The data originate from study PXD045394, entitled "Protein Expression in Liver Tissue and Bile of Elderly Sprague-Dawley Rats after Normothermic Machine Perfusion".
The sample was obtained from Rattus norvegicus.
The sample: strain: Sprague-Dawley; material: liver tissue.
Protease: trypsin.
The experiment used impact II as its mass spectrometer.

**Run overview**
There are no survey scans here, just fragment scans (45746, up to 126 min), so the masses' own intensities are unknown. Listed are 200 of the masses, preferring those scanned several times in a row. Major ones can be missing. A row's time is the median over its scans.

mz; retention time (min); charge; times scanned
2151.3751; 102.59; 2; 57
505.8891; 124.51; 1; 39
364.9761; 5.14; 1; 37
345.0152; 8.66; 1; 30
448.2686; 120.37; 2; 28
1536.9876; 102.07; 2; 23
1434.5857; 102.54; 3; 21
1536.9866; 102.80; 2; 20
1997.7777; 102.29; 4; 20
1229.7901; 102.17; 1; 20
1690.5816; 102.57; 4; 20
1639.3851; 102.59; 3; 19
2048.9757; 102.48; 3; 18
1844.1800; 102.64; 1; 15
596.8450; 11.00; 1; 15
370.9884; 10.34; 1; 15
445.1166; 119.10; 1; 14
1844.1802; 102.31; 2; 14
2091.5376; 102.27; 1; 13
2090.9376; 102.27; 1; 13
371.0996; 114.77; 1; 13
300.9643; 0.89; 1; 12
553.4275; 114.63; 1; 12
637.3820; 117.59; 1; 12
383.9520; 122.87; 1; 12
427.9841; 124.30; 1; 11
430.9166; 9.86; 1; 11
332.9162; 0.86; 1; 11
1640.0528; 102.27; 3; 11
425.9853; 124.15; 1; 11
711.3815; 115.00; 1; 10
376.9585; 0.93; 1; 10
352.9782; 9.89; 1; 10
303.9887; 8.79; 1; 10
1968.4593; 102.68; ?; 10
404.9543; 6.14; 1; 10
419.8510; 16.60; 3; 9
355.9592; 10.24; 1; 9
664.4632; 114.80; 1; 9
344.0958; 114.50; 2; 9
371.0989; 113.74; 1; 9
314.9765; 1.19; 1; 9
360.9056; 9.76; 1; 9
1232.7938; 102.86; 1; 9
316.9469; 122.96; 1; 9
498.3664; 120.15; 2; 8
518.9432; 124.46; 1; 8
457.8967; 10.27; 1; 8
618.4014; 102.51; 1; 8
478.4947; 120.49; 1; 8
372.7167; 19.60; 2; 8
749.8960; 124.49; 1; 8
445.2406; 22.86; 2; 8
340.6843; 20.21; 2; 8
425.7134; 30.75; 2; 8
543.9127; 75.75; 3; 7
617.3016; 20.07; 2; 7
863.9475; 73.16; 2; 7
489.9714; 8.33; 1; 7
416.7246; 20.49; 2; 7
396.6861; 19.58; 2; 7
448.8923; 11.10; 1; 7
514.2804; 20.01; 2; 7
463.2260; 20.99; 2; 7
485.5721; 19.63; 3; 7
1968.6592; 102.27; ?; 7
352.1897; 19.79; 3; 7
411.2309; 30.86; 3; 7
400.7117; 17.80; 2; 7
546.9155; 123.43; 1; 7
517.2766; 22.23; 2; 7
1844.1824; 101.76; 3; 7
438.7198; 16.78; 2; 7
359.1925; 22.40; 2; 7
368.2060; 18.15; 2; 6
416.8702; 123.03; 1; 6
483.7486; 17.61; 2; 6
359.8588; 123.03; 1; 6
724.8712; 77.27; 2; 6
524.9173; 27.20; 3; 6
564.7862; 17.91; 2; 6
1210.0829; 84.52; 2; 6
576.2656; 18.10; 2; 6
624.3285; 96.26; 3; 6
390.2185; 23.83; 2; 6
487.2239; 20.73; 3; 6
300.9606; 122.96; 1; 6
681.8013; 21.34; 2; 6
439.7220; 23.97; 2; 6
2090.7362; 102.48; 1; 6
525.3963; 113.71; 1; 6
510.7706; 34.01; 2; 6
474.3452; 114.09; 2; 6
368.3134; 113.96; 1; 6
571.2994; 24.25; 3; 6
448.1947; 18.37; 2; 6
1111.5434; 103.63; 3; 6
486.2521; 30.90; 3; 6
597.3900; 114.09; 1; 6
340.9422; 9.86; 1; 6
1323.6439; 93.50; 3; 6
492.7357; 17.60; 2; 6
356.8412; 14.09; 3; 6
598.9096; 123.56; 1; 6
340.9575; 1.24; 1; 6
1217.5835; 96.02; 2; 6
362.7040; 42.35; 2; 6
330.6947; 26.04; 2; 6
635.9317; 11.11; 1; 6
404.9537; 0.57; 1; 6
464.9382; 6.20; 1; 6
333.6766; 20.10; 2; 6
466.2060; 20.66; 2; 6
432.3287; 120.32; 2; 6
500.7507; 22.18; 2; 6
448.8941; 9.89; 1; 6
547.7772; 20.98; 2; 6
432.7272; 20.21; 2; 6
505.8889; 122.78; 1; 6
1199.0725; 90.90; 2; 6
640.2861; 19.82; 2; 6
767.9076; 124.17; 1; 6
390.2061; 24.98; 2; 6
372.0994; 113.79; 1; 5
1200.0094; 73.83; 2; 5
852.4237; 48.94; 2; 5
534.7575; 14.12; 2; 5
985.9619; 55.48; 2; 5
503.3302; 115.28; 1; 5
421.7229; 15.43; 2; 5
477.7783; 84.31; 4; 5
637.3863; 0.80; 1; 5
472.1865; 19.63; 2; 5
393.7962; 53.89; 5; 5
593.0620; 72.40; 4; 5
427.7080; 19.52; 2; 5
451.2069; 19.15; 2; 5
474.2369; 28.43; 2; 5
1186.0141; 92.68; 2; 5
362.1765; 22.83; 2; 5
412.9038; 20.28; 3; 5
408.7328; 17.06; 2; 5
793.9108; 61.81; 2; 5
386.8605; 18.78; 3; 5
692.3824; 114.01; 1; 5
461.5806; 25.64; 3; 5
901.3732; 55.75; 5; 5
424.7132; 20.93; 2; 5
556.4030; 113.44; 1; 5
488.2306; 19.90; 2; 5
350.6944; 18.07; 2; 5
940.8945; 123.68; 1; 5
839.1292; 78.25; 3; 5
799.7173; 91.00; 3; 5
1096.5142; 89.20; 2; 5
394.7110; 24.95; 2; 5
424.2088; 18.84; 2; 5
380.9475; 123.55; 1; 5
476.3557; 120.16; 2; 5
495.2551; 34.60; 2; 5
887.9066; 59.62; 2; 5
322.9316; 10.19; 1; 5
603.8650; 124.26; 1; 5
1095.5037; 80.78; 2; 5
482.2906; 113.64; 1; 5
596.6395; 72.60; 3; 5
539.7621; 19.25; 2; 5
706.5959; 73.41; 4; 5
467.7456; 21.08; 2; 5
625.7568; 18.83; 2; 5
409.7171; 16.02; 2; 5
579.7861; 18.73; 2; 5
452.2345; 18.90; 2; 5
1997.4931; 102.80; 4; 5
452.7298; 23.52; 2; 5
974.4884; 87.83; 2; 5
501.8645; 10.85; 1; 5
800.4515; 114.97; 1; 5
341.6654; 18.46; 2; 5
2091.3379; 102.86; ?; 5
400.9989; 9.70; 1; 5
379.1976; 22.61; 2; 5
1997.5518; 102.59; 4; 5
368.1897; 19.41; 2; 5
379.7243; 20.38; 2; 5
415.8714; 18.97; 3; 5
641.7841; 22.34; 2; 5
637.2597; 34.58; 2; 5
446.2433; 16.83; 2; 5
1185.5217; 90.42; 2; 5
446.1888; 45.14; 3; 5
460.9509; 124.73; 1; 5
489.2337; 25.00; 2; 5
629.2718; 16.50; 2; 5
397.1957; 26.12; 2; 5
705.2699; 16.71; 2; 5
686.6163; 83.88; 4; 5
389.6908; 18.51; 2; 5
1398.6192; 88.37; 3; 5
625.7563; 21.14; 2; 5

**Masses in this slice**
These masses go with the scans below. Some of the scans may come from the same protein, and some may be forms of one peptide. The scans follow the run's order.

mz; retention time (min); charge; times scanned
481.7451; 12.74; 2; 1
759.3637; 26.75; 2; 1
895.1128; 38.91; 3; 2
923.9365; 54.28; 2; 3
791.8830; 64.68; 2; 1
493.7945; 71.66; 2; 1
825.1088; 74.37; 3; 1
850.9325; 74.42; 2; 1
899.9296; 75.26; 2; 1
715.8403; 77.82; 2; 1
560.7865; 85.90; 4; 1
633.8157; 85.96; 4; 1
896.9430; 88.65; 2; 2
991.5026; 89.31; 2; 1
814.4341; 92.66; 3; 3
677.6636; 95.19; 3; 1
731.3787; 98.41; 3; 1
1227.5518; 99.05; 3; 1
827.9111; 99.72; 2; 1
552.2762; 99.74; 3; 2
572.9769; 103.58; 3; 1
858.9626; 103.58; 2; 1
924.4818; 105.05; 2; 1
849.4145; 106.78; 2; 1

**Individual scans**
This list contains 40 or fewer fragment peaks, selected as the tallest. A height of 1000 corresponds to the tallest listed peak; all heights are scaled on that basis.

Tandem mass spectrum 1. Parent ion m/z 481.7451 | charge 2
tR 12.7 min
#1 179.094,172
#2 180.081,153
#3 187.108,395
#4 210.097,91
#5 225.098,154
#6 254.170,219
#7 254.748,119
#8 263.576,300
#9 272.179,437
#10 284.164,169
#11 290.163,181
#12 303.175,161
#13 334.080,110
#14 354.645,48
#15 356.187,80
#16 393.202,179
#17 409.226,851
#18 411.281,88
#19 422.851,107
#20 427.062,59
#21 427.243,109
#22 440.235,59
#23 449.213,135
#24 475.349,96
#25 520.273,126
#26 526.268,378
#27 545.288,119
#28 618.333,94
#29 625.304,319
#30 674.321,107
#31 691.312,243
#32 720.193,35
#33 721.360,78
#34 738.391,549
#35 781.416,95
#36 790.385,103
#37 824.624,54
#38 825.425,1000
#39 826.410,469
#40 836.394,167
Labelled peaks: 303.175 is y2 | 440.235 is y3 | 625.304 is y5 | 738.391 is y6 | 225.098 is b2 | 409.226 is b4 | 721.360 is y6-NH3
Top hit: SHLANHQR
Conf.: probable
Also possible: HSLANHQR, unlikely
Protein: Zinc finger protein 697 (Zfp697, D4AA20)

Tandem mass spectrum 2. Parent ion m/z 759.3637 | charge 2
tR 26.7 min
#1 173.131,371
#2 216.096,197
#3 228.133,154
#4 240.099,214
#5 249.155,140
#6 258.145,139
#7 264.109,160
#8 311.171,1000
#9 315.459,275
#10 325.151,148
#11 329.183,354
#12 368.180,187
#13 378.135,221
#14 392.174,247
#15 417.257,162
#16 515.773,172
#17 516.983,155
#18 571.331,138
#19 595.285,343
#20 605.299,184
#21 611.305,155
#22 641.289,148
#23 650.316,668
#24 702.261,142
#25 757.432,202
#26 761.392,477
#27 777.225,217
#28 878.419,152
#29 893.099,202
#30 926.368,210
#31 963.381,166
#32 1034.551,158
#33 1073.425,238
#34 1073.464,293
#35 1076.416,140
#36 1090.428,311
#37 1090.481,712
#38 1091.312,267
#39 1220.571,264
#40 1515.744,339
Labelled peaks: 650.316 is y5 | 1090.481 is y9 | 595.285 is y10^2+ | 329.183 is b3 | 258.145 is y2-NH3 | 1073.464 is y9-NH3 | 311.171 is b3-H2O | 173.131 is a2
Top hit: LSQVPDNNPDYQK
Conf.: probable
Protein: Lanosterol synthase (Lss, P48450)

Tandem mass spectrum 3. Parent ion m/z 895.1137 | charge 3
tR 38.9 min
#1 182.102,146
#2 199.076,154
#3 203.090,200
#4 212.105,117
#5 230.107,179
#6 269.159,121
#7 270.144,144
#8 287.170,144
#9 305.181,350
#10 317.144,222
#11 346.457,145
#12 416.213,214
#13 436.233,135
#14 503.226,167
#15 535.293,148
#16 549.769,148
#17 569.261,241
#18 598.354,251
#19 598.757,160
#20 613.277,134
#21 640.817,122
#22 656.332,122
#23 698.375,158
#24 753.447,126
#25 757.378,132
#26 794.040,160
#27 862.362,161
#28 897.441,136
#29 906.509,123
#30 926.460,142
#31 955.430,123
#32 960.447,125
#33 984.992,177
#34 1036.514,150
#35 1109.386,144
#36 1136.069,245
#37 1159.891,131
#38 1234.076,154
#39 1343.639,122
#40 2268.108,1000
Labelled peaks: 926.460 is y10 | 698.375 is y14^2+ | 984.992 is y20^2+ | 2268.108 is y23 | 416.213 is b4 | 897.441 is y18-NH3^2+ | 270.144 is b3-H2O | 317.144 is int. STQ
Top hit: VSTQPTTGTQEASAELRPAAAPESGAR
Conf.: possible
Protein: NADH:ubiquinone oxidoreductase subunit V3 (Ndufv3, G3V644), if the peptide is right

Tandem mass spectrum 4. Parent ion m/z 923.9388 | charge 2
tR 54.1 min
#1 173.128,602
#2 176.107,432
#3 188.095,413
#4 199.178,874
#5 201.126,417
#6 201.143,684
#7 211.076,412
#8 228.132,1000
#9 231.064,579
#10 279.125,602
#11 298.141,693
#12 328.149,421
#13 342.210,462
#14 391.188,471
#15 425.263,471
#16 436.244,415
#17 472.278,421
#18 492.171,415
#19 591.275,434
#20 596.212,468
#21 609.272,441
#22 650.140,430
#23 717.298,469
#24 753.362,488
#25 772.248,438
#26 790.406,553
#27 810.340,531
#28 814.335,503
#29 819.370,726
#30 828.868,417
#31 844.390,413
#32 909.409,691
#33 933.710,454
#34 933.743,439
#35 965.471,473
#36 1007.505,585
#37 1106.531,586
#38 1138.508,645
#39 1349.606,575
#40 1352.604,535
Labelled peaks: -
Top hit: no confident match

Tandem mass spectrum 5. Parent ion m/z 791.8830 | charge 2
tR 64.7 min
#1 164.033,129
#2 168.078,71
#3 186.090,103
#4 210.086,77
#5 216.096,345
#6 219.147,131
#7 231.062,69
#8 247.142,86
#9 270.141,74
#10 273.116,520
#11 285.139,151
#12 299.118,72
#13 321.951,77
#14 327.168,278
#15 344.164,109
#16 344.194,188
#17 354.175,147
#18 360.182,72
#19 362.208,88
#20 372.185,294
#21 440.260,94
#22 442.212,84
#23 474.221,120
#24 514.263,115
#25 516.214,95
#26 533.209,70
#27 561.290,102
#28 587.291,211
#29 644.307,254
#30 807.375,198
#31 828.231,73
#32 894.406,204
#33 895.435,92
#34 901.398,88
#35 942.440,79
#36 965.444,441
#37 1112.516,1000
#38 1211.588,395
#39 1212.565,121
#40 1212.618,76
Labelled peaks: 587.291 is y4 | 644.307 is y5 | 807.375 is y6 | 894.406 is y7 | 965.444 is y8 | 1112.516 is y9 | 1211.588 is y10 | 216.096 is b2 | 273.116 is b3 | 372.185 is b4 | 474.221 is y8-H2O^2+ | 354.175 is b4-H2O | 344.194 is a4 | 219.147 is int. VF-CO | 247.142 is int. VF
Top hit: SQGVVFASYGPEWR
Conf.: confident
Protein: Cytochrome P450 2D10 (Cyp2d10, P12939)

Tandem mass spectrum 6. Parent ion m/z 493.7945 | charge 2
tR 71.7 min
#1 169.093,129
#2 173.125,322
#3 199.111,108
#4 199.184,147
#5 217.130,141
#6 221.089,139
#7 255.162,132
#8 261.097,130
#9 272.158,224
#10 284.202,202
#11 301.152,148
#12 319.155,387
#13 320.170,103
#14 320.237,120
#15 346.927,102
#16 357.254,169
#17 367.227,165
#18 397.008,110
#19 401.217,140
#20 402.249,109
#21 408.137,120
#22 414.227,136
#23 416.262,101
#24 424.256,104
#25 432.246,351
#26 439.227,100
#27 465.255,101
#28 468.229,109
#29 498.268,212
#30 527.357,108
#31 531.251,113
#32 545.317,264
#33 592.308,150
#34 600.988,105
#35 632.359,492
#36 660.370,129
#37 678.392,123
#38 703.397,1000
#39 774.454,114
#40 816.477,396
Labelled peaks: 319.155 is y3 | 432.246 is y4 | 632.359 is y6 | 703.397 is y7 | 816.477 is y8 | 284.202 is b3 | 301.152 is y3-H2O | 414.227 is y4-H2O | 424.256 is b5-H2O | 272.158 is int. LAS
Top hit: GLLASILGDK
Conf.: confident
Protein: NADH dehydrogenase [ubiquinone] 1 alpha subcomplex subunit 10, mitochondrial (Ndufa10, Q561S0)

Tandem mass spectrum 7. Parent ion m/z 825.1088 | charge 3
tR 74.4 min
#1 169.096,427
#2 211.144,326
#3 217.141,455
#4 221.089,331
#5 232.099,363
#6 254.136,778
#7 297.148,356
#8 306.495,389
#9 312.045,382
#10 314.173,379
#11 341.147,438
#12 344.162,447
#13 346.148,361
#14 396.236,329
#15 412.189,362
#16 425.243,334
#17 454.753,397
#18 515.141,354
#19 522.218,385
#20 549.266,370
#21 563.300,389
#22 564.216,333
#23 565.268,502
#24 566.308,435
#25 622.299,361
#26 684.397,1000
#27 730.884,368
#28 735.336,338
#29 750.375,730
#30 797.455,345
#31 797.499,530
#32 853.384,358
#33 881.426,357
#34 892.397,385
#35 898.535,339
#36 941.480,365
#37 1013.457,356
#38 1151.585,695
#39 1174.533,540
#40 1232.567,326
Labelled peaks: 684.397 is y6 | 797.499 is y7 | 898.535 is y8 | 254.136 is b5^2+ | 1151.585 is b11 | 344.162 is y3-NH3
Top hit: VHAAQPFTGELPAQQTLPILGER
Conf.: possible
Protein: acetyl-CoA carboxylase (Acacb, A0A0G2K1F2), if the peptide is right

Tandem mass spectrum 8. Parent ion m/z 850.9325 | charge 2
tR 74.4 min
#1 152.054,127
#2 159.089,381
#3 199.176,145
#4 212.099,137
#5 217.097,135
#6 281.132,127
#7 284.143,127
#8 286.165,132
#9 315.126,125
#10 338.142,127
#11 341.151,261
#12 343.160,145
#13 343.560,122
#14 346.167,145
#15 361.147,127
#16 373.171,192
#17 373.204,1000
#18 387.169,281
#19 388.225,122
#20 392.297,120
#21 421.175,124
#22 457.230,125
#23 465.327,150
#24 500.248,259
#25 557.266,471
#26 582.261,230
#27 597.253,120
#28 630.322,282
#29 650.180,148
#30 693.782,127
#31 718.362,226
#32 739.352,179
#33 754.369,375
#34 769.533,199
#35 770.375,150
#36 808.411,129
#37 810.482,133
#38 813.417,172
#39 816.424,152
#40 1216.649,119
Labelled peaks: -
Top hit: no confident match

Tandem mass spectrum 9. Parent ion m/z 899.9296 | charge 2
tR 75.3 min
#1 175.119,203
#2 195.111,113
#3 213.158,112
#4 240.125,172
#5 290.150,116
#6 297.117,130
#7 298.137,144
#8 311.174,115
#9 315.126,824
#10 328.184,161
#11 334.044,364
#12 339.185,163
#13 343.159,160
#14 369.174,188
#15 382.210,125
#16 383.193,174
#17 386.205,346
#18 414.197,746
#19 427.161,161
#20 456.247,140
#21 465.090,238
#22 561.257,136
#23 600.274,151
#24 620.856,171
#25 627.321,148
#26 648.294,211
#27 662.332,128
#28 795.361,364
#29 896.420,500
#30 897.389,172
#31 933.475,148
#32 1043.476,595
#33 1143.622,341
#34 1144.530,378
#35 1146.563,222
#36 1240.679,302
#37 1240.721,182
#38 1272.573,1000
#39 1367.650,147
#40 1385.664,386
Labelled peaks: 175.119 is y1 | 290.150 is y2 | 561.257 is y5 | 648.294 is y6 | 795.361 is y7 | 896.420 is y8 | 1043.476 is y9 | 1144.530 is y10 | 1272.573 is y11 | 1385.664 is y12 | 315.126 is b4 | 414.197 is b5 | 1367.650 is y12-H2O | 297.117 is b4-H2O | 386.205 is a5 | 213.158 is int. VL | 328.184 is int. DVL | 343.159 is int. GADV | 456.247 is int. DVLQ
Top hit: AGADVLQTFTFSAAEDR
Conf.: confident
Protein: S-methylmethionine--homocysteine S-methyltransferase BHMT2 (Bhmt2, Q68FT5)

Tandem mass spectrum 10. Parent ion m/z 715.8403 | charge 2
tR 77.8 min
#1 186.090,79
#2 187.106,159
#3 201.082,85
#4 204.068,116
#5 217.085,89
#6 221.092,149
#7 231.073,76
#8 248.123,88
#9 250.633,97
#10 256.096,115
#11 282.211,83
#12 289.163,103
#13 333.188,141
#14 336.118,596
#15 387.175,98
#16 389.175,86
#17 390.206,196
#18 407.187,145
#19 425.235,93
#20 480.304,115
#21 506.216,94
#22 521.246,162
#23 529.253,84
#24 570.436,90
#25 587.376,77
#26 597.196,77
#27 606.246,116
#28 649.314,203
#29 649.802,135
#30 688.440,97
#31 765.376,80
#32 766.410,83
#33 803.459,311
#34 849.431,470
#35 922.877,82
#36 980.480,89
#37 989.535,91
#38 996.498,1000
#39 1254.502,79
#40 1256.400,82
Labelled peaks: 333.188 is y2 | 390.206 is y3 | 521.246 is y4 | 649.314 is y5 | 849.431 is y7 | 996.498 is y8 | 221.092 is b2 | 336.118 is b3
Top hit: YGDVFSLQMGWK
Conf.: confident
Protein: Cytochrome P450 2D10 (Cyp2d10, P12939) (or a close relative)

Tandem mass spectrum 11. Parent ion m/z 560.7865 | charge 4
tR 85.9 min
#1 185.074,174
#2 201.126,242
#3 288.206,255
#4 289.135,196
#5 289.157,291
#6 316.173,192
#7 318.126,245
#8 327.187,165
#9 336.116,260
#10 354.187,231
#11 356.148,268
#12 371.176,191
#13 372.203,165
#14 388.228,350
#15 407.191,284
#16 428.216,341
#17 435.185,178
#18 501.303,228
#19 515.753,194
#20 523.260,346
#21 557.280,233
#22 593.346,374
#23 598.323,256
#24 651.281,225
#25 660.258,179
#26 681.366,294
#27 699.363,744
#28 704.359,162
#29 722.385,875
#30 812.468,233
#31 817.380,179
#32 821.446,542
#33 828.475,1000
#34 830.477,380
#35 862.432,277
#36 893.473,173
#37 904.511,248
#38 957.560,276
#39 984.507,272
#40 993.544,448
Labelled peaks: 289.157 is y2 | 388.228 is y3 | 501.303 is y4 | 828.475 is y7 | 336.116 is b3 | 435.185 is b4 | 821.446 is y14-NH3^2+ | 651.281 is b6-H2O | 407.191 is a4 | 372.203 is int. GWK
Top hit: YGDVFSLQMGWKPMVIVNR
Conf.: probable
Protein: Cytochrome P450 2D10 (Cyp2d10, P12939)

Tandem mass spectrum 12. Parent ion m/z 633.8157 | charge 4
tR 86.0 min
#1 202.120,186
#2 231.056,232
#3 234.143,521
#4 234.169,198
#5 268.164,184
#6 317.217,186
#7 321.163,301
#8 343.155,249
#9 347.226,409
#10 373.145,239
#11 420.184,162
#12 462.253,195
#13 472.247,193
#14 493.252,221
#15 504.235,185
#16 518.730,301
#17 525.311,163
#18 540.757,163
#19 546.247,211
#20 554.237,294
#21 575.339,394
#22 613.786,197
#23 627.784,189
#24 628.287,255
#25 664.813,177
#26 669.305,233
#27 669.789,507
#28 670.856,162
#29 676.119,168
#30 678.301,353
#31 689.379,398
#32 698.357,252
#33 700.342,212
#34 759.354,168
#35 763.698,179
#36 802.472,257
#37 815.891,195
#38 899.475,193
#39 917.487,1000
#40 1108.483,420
Labelled peaks: 234.143 is y2 | 347.226 is y3 | 462.253 is y4 | 575.339 is y5 | 689.379 is y6 | 802.472 is y7 | 917.487 is y8 | 493.252 is b4 | 759.354 is b6 | 518.730 is b8^2+ | 627.784 is b10^2+ | 678.301 is b11^2+ | 899.475 is y8-H2O | 669.305 is b11-H2O^2+ | 669.789 is b11-NH3^2+ | 628.287 is b10^2+ 13C
Top hit: NLQHHEYNAFTFLDLNLDLSK
Conf.: confident
Protein: NADH:ubiquinone oxidoreductase subunit V3 (Ndufv3, G3V644)

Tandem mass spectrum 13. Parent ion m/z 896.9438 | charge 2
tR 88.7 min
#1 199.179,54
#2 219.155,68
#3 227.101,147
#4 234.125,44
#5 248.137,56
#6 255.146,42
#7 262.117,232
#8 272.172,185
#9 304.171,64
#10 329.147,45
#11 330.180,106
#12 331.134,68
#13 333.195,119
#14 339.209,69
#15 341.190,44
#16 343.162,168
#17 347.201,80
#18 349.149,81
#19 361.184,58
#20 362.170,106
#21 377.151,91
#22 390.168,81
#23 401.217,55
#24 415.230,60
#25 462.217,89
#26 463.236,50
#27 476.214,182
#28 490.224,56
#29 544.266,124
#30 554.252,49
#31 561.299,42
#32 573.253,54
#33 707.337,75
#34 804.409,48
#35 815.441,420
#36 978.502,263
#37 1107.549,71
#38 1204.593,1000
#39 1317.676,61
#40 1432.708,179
Labelled peaks: 272.172 is y2 | 401.217 is y3 | 815.441 is y7 | 978.502 is y8 | 1107.549 is y9 | 1204.593 is y10 | 1317.676 is y11 | 1432.708 is y12 | 262.117 is b3 | 361.184 is b4 | 476.214 is b5 | 255.146 is y2-NH3 | 234.125 is a3 | 227.101 is int. PE | 362.170 is int. FVD | 390.168 is int. PEY | 415.230 is int. PFGL
Top hit: GGFVDLPEYPFGLEPR
Conf.: confident
Protein: S-methylmethionine--homocysteine S-methyltransferase BHMT2 (Bhmt2, Q68FT5)

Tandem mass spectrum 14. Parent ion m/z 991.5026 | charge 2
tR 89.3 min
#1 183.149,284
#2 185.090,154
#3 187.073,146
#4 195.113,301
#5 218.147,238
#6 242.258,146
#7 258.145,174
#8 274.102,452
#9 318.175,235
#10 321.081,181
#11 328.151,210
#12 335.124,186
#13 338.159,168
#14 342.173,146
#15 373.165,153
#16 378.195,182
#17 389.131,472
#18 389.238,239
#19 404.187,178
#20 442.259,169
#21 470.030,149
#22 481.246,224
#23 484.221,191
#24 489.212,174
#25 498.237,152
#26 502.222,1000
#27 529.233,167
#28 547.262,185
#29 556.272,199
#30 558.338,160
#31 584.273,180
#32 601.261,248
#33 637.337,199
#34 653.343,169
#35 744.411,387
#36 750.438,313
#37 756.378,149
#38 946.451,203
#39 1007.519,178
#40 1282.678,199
Labelled peaks: 389.238 is y3 | 750.438 is y6 | 1282.678 is y12 | 373.165 is b4 | 502.222 is b5 | 258.145 is y2-H2O | 274.102 is int. SGE | 389.131 is int. DSGE
Top hit: LDSGEVVVGDGGFLFTLEK
Conf.: probable
Protein: S-methylmethionine--homocysteine S-methyltransferase BHMT2 (Bhmt2, Q68FT5)

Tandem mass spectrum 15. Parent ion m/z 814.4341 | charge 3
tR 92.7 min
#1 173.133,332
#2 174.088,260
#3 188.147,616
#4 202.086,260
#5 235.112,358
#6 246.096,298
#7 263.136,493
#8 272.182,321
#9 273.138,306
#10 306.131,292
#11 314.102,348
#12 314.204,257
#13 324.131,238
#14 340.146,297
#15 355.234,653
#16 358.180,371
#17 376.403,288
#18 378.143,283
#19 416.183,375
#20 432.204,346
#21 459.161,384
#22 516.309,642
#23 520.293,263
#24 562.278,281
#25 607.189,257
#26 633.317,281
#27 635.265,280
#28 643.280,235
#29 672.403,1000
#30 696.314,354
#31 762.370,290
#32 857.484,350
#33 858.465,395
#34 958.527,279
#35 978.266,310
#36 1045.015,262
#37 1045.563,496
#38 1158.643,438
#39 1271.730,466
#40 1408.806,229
Labelled peaks: 516.309 is y4 | 672.403 is y6 | 857.484 is y8 | 958.527 is y9 | 1045.563 is y10 | 1158.643 is y11 | 1271.730 is y12 | 355.234 is b3
Top hit: LLQYSDALEHLLSTGQGVVLER
Conf.: probable
Protein: NADH dehydrogenase [ubiquinone] 1 alpha subcomplex subunit 10, mitochondrial (Ndufa10, Q561S0)

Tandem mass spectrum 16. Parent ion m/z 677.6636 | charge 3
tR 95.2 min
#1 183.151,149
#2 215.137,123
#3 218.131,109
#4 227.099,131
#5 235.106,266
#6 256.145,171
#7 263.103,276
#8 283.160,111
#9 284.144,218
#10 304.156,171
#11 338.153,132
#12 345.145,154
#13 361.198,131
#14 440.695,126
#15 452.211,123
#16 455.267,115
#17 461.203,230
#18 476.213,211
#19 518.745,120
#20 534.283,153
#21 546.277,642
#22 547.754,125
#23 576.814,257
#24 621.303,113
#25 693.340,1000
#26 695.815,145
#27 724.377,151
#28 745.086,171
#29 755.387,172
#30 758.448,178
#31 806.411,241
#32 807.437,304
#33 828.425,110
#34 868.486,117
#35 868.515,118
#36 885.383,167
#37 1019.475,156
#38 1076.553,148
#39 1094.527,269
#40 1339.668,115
Labelled peaks: 361.198 is y2 | 546.277 is y4 | 693.340 is y5 | 263.103 is b2 | 1094.527 is b9 | 755.387 is y12-NH3^2+ | 235.106 is a2 | 455.267 is int. LPLM
Top hit: DFNQEHLPLMIFANWR
Conf.: probable
Protein: acetyl-CoA carboxylase (Acacb, A0A0G2K1F2)

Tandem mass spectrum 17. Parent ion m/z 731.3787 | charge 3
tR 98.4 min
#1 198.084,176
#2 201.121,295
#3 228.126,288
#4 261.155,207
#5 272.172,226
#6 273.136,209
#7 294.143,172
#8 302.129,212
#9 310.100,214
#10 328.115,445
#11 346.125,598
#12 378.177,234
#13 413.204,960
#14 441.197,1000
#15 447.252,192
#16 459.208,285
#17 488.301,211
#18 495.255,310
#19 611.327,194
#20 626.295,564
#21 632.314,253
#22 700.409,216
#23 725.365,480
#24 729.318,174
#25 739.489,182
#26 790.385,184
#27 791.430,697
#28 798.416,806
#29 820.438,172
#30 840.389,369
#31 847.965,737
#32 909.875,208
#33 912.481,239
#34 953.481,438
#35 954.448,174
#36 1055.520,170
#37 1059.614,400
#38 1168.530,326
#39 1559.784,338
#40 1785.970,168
Labelled peaks: 261.155 is y2 | 495.255 is y4 | 626.295 is y5 | 725.365 is y6 | 840.389 is y7 | 953.481 is y8 | 798.416 is b7 | 447.252 is b8-H2O^2+ | 611.327 is b11-H2O^2+ | 273.136 is a2
Top hit: HYLPLSSILNTLDVMAYNK
Conf.: probable
Protein: Beta-hexosaminidase subunit alpha (Hexa, Q641X3)

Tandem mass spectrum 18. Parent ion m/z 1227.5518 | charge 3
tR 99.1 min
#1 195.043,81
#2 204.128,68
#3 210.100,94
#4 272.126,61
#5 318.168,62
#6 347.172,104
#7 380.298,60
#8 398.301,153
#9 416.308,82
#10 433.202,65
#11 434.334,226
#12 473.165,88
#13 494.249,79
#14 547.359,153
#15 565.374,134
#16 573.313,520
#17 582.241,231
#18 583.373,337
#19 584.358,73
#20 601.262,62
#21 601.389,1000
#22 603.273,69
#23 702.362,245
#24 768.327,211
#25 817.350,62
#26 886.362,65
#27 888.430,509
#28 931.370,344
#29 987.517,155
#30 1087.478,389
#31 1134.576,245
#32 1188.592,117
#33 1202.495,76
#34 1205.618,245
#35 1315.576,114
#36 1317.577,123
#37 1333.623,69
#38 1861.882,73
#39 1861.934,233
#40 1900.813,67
Labelled peaks: 573.313 is y5 | 702.362 is y6 | 888.430 is y7 | 987.517 is y8 | 494.249 is y8^2+ | 1134.576 is y9 | 1205.618 is y10 | 582.241 is b6 | 768.327 is b7 | 931.370 is b8 | 1087.478 is b10 | 1202.495 is b11 | 1315.576 is b12 | 1900.813 is b17 | 1188.592 is y10-NH3 | 433.202 is b5-H2O
Top hit: HAQGGMWYGVDINNEDIADNFQAFVWEPAMVR
Conf.: probable
Protein: T-complex protein 1 subunit eta (Cct7, A0A8I6AR12)

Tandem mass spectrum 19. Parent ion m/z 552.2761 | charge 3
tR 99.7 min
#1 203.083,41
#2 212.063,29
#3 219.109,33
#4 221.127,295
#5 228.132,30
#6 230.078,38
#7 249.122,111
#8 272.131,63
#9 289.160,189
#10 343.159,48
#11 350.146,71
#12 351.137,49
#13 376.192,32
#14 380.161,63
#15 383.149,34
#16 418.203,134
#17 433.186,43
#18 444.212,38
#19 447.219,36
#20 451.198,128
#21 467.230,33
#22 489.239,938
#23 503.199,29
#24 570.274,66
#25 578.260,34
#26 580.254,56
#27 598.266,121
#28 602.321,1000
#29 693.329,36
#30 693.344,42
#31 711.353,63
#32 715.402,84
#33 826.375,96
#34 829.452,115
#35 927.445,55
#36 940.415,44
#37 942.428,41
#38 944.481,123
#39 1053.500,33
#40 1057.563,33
Labelled peaks: 289.160 is y2 | 418.203 is y3 | 489.239 is y4 | 602.321 is y5 | 715.402 is y6 | 829.452 is y7 | 944.481 is y8 | 1057.563 is y9 | 249.122 is b2 | 380.161 is b3 | 451.198 is b4 | 598.266 is b5 | 711.353 is b6 | 826.375 is b7 | 940.415 is b8 | 1053.500 is b9 | 272.131 is y2-NH3 | 927.445 is y8-NH3 | 433.186 is b4-H2O | 580.254 is b5-H2O | 693.344 is b6-H2O | 221.127 is a2 | 570.274 is a5 | 203.083 is int. MA | 219.109 is int. AF | 228.132 is int. NL | 343.159 is int. LDN | 447.219 is int. AFLD
Top hit: TFMAFLDNLLAENR
Conf.: confident
Protein: Cytochrome P450 2D10 (Cyp2d10, P12939)

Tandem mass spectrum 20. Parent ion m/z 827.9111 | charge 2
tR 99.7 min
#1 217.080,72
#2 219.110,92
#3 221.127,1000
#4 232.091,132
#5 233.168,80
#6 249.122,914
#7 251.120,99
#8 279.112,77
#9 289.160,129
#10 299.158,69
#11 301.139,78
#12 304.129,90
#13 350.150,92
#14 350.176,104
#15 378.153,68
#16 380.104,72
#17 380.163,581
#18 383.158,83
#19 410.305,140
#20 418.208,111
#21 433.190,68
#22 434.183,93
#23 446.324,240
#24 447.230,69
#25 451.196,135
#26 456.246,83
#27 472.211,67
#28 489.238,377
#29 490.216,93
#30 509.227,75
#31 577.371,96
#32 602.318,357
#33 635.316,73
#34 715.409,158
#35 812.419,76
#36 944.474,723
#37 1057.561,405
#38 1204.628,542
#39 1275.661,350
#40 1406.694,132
The same neutral mass as scan 19, in a different charge state and at about the same time. Shared peaks include scan 19's b4, y2, y3, y4, y5, y6, y8 and y9.
Labelled peaks: 289.160 is y2 | 418.208 is y3 | 489.238 is y4 | 602.318 is y5 | 715.409 is y6 | 944.474 is y8 | 1057.561 is y9 | 1204.628 is y10 | 1275.661 is y11 | 1406.694 is y12 | 249.122 is b2 | 380.163 is b3 | 451.196 is b4 | 472.211 is y4-NH3 | 812.419 is y7-NH3 | 433.190 is b4-H2O | 221.127 is a2 | 219.110 is int. AF | 251.120 is int. FM-CO | 279.112 is int. FM | 350.150 is int. FMA | 456.246 is int. LDNL
Top hit: TFMAFLDNLLAENR
Conf.: confident
Protein: Cytochrome P450 2D10 (Cyp2d10, P12939)

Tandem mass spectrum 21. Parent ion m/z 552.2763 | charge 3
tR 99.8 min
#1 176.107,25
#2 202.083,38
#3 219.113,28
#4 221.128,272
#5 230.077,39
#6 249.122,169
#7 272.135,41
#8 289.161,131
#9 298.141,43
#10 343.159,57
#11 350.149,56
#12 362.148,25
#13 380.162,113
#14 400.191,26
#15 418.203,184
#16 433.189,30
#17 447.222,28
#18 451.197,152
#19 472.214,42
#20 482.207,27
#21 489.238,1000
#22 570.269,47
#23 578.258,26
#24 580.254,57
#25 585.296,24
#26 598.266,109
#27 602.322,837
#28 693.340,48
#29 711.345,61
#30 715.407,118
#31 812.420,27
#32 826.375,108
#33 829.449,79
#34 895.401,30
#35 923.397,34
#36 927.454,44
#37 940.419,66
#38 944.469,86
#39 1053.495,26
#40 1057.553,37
Same neutral mass as scan 20, at another charge and at about the same time. Recurring here: that scan's b4, y2, y3, y4, y5, y6, y8 and y9.
Labelled peaks: 289.161 is y2 | 418.203 is y3 | 489.238 is y4 | 602.322 is y5 | 715.407 is y6 | 829.449 is y7 | 944.469 is y8 | 1057.553 is y9 | 249.122 is b2 | 380.162 is b3 | 451.197 is b4 | 598.266 is b5 | 711.345 is b6 | 826.375 is b7 | 940.419 is b8 | 1053.495 is b9 | 272.135 is y2-NH3 | 400.191 is y3-H2O | 472.214 is y4-NH3 | 585.296 is y5-NH3 | 812.420 is y7-NH3 | 927.454 is y8-NH3 | 362.148 is b3-H2O | 433.189 is b4-H2O | 580.254 is b5-H2O | 693.340 is b6-H2O | 923.397 is b8-NH3 | 221.128 is a2 | 570.269 is a5 | 202.083 is int. DN-CO | 219.113 is int. AF | 230.077 is int. DN | 343.159 is int. LDN | 350.149 is int. FMA | 447.222 is int. AFLD
Top hit: TFMAFLDNLLAENR
Conf.: confident
Protein: Cytochrome P450 2D10 (Cyp2d10, P12939)

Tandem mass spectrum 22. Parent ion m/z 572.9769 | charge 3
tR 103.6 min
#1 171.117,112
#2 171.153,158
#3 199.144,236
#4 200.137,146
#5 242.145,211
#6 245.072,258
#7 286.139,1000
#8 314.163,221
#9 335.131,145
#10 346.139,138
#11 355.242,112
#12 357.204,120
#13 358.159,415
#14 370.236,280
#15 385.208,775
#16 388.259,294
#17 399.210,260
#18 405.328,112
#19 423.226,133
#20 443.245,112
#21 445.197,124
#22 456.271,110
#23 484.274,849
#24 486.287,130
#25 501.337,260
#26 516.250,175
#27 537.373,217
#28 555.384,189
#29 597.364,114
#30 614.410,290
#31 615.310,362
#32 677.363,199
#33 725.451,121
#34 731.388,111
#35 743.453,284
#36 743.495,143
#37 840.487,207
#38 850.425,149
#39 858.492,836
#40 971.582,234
Labelled peaks: 388.259 is y3 | 501.337 is y4 | 743.453 is y6 | 858.492 is y7 | 971.582 is y8 | 486.287 is y8^2+ | 199.144 is b2 | 385.208 is b4 | 484.274 is b5 | 615.310 is b6 | 725.451 is y6-H2O | 840.487 is y7-H2O | 286.139 is int. VDA | 358.159 is int. LDE
Top hit: VVDAVMMLDELLQLK
Conf.: confident
Protein: T-complex protein 1 subunit eta (Cct7, A0A8I6AR12)

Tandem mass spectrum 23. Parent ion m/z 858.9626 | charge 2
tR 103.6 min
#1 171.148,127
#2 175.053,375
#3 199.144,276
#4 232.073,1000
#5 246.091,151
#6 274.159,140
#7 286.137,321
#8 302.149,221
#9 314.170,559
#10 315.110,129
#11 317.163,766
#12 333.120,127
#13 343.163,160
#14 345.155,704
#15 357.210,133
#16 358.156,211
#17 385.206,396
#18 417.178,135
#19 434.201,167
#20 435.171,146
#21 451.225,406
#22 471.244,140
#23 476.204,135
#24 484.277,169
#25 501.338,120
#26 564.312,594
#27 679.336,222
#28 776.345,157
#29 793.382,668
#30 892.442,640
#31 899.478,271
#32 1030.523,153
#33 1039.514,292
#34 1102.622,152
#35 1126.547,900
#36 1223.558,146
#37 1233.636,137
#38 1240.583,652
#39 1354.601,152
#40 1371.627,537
Same neutral mass as scan 22, at another charge and at about the same time. Shared peaks include that scan's b2, b4, b5 and y4.
Labelled peaks: 501.338 is y4 | 1102.622 is y9 | 1233.636 is y10 | 199.144 is b2 | 314.170 is b3 | 385.206 is b4 | 484.277 is b5 | 171.148 is a2 | 357.210 is a4
Top hit: VVDAVMMLDELLQLK
Conf.: probable
Protein: T-complex protein 1 subunit eta (Cct7, A0A8I6AR12)

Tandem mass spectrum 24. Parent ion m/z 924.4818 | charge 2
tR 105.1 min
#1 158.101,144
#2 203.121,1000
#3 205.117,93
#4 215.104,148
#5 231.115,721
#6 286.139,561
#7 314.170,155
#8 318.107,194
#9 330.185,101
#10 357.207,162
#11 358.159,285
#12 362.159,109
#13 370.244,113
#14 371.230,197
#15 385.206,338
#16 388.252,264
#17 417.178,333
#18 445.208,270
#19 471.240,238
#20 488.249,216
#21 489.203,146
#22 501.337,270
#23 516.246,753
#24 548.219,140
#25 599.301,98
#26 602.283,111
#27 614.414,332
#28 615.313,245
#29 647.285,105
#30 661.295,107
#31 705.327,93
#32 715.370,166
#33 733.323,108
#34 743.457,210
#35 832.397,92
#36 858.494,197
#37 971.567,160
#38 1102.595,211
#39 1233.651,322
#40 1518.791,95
Against scan 23, this peptide measures about 131.04 Da heavier. Shared peaks include that scan's y4 and y10. Moved by the same mass: scan 23's b2 to 330.185 (b3 here), b3 to 445.208 (b4 here), b4 to 516.246 (b5 here), b5 to 615.313 (b6 here).
Labelled peaks: 388.252 is y3 | 501.337 is y4 | 614.414 is y5 | 743.457 is y6 | 858.494 is y7 | 971.567 is y8 | 1102.595 is y9 | 1233.651 is y10 | 1518.791 is y13 | 231.115 is b2 | 330.185 is b3 | 445.208 is b4 | 516.246 is b5 | 615.313 is b6 | 370.244 is y3-H2O | 371.230 is y3-NH3 | 203.121 is a2 | 488.249 is a5 | 286.139 is int. VDA | 314.170 is int. VVD | 358.159 is int. LDE | 385.206 is int. VVDA | 417.178 is int. DAVM | 471.240 is int. LDEL
Top hit: MVVDAVMMLDELLQLK
Conf.: confident
Protein: T-complex protein 1 subunit eta (Cct7, A0A8I6AR12)

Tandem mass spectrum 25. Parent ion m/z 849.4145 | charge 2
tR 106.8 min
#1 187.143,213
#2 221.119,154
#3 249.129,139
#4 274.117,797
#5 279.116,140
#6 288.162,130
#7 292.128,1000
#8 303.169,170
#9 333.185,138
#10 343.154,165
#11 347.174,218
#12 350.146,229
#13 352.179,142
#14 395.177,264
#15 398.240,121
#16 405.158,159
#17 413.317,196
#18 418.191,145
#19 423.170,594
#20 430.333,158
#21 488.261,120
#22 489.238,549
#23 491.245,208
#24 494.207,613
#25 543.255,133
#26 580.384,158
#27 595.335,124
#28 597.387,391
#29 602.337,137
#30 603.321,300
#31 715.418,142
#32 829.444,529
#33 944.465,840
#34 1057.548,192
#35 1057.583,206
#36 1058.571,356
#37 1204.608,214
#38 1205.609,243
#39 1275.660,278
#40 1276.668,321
Relative to scan 20, this peptide measures about 43.01 Da heavier. Shared peaks include scan 20's y4, y6, y8, y9, y10 and y11. Moved by the same mass: scan 20's b2 to 292.128, b3 to 423.170, b4 to 494.207.
Labelled peaks: 489.238 is y4 | 602.337 is y5 | 715.418 is y6 | 829.444 is y7 | 944.465 is y8 | 1057.548 is y9 | 1204.608 is y10 | 1275.660 is y11 | 292.128 is b2 | 423.170 is b3 | 494.207 is b4 | 274.117 is b2-H2O | 405.158 is b3-H2O | 395.177 is a3 | 279.116 is int. FM | 1205.609 is y10 13C | 1276.668 is y11 13C
Top hit: [Carbamyl]-TFMAFLDNLLAENR
Conf.: probable
Protein: Cytochrome P450 2D10 (Cyp2d10, P12939)

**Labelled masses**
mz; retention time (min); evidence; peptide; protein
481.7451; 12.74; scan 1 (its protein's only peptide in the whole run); SHLANHQR; Zfp697 (rests on one peptide)
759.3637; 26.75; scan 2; LSQVPDNNPDYQK; Lss
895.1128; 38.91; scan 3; VSTQPTTGTQEASAELRPAAAPESGAR (uncertain); Ndufv3, if the peptide is right
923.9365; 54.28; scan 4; no label; -
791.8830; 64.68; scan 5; SQGVVFASYGPEWR; Cyp2d10
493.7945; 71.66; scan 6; GLLASILGDK; Ndufa10
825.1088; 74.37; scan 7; VHAAQPFTGELPAQQTLPILGER (uncertain); Acacb, if the peptide is right
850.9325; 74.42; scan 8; no label; -
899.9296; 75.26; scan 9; AGADVLQTFTFSAAEDR; Bhmt2
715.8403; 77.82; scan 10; YGDVFSLQMGWK; Cyp2d10 (or a close relative)
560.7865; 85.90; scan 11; YGDVFSLQMGWKPMVIVNR; Cyp2d10
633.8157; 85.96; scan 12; NLQHHEYNAFTFLDLNLDLSK; Ndufv3
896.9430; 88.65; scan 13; GGFVDLPEYPFGLEPR; Bhmt2
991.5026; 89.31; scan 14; LDSGEVVVGDGGFLFTLEK; Bhmt2
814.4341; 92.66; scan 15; LLQYSDALEHLLSTGQGVVLER; Ndufa10
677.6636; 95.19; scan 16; DFNQEHLPLMIFANWR; Acacb
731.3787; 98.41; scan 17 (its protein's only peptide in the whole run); HYLPLSSILNTLDVMAYNK; Hexa (rests on one peptide)
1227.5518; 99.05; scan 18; HAQGGMWYGVDINNEDIADNFQAFVWEPAMVR; Cct7
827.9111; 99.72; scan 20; TFMAFLDNLLAENR; Cyp2d10
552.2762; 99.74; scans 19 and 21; TFMAFLDNLLAENR; Cyp2d10
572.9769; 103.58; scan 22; VVDAVMMLDELLQLK; Cct7
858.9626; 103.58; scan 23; VVDAVMMLDELLQLK; Cct7
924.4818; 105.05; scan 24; MVVDAVMMLDELLQLK; Cct7
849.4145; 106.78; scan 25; [Carbamyl]-TFMAFLDNLLAENR; Cyp2d10

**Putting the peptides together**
- Scans 5, 10, 11, 19, 20, 21 and 25: 4 peptides of Cytochrome P450 2D10 (Cyp2d10, P12939). These scans cover residues 68-86, 119-132 and 249-262 of its 504 residues. 1 of the peptides could also come from a close relative.
- Scans 6 and 15: 2 peptides of NADH dehydrogenase [ubiquinone] 1 alpha subcomplex subunit 10, mitochondrial (Ndufa10, Q561S0). These scans cover residues 39-48 and 140-161 of its 355 residues.
- Scans 9, 13 and 14: 3 peptides of S-methylmethionine--homocysteine S-methyltransferase BHMT2 (Bhmt2, Q68FT5). These scans cover residues 17-35, 66-82 and 250-265 of its 363 residues.
- Scans 18, 22, 23 and 24: 3 peptides of T-complex protein 1 subunit eta (Cct7, A0A8I6AR12). These scans cover residues 178-193 and 468-499 of its 544 residues.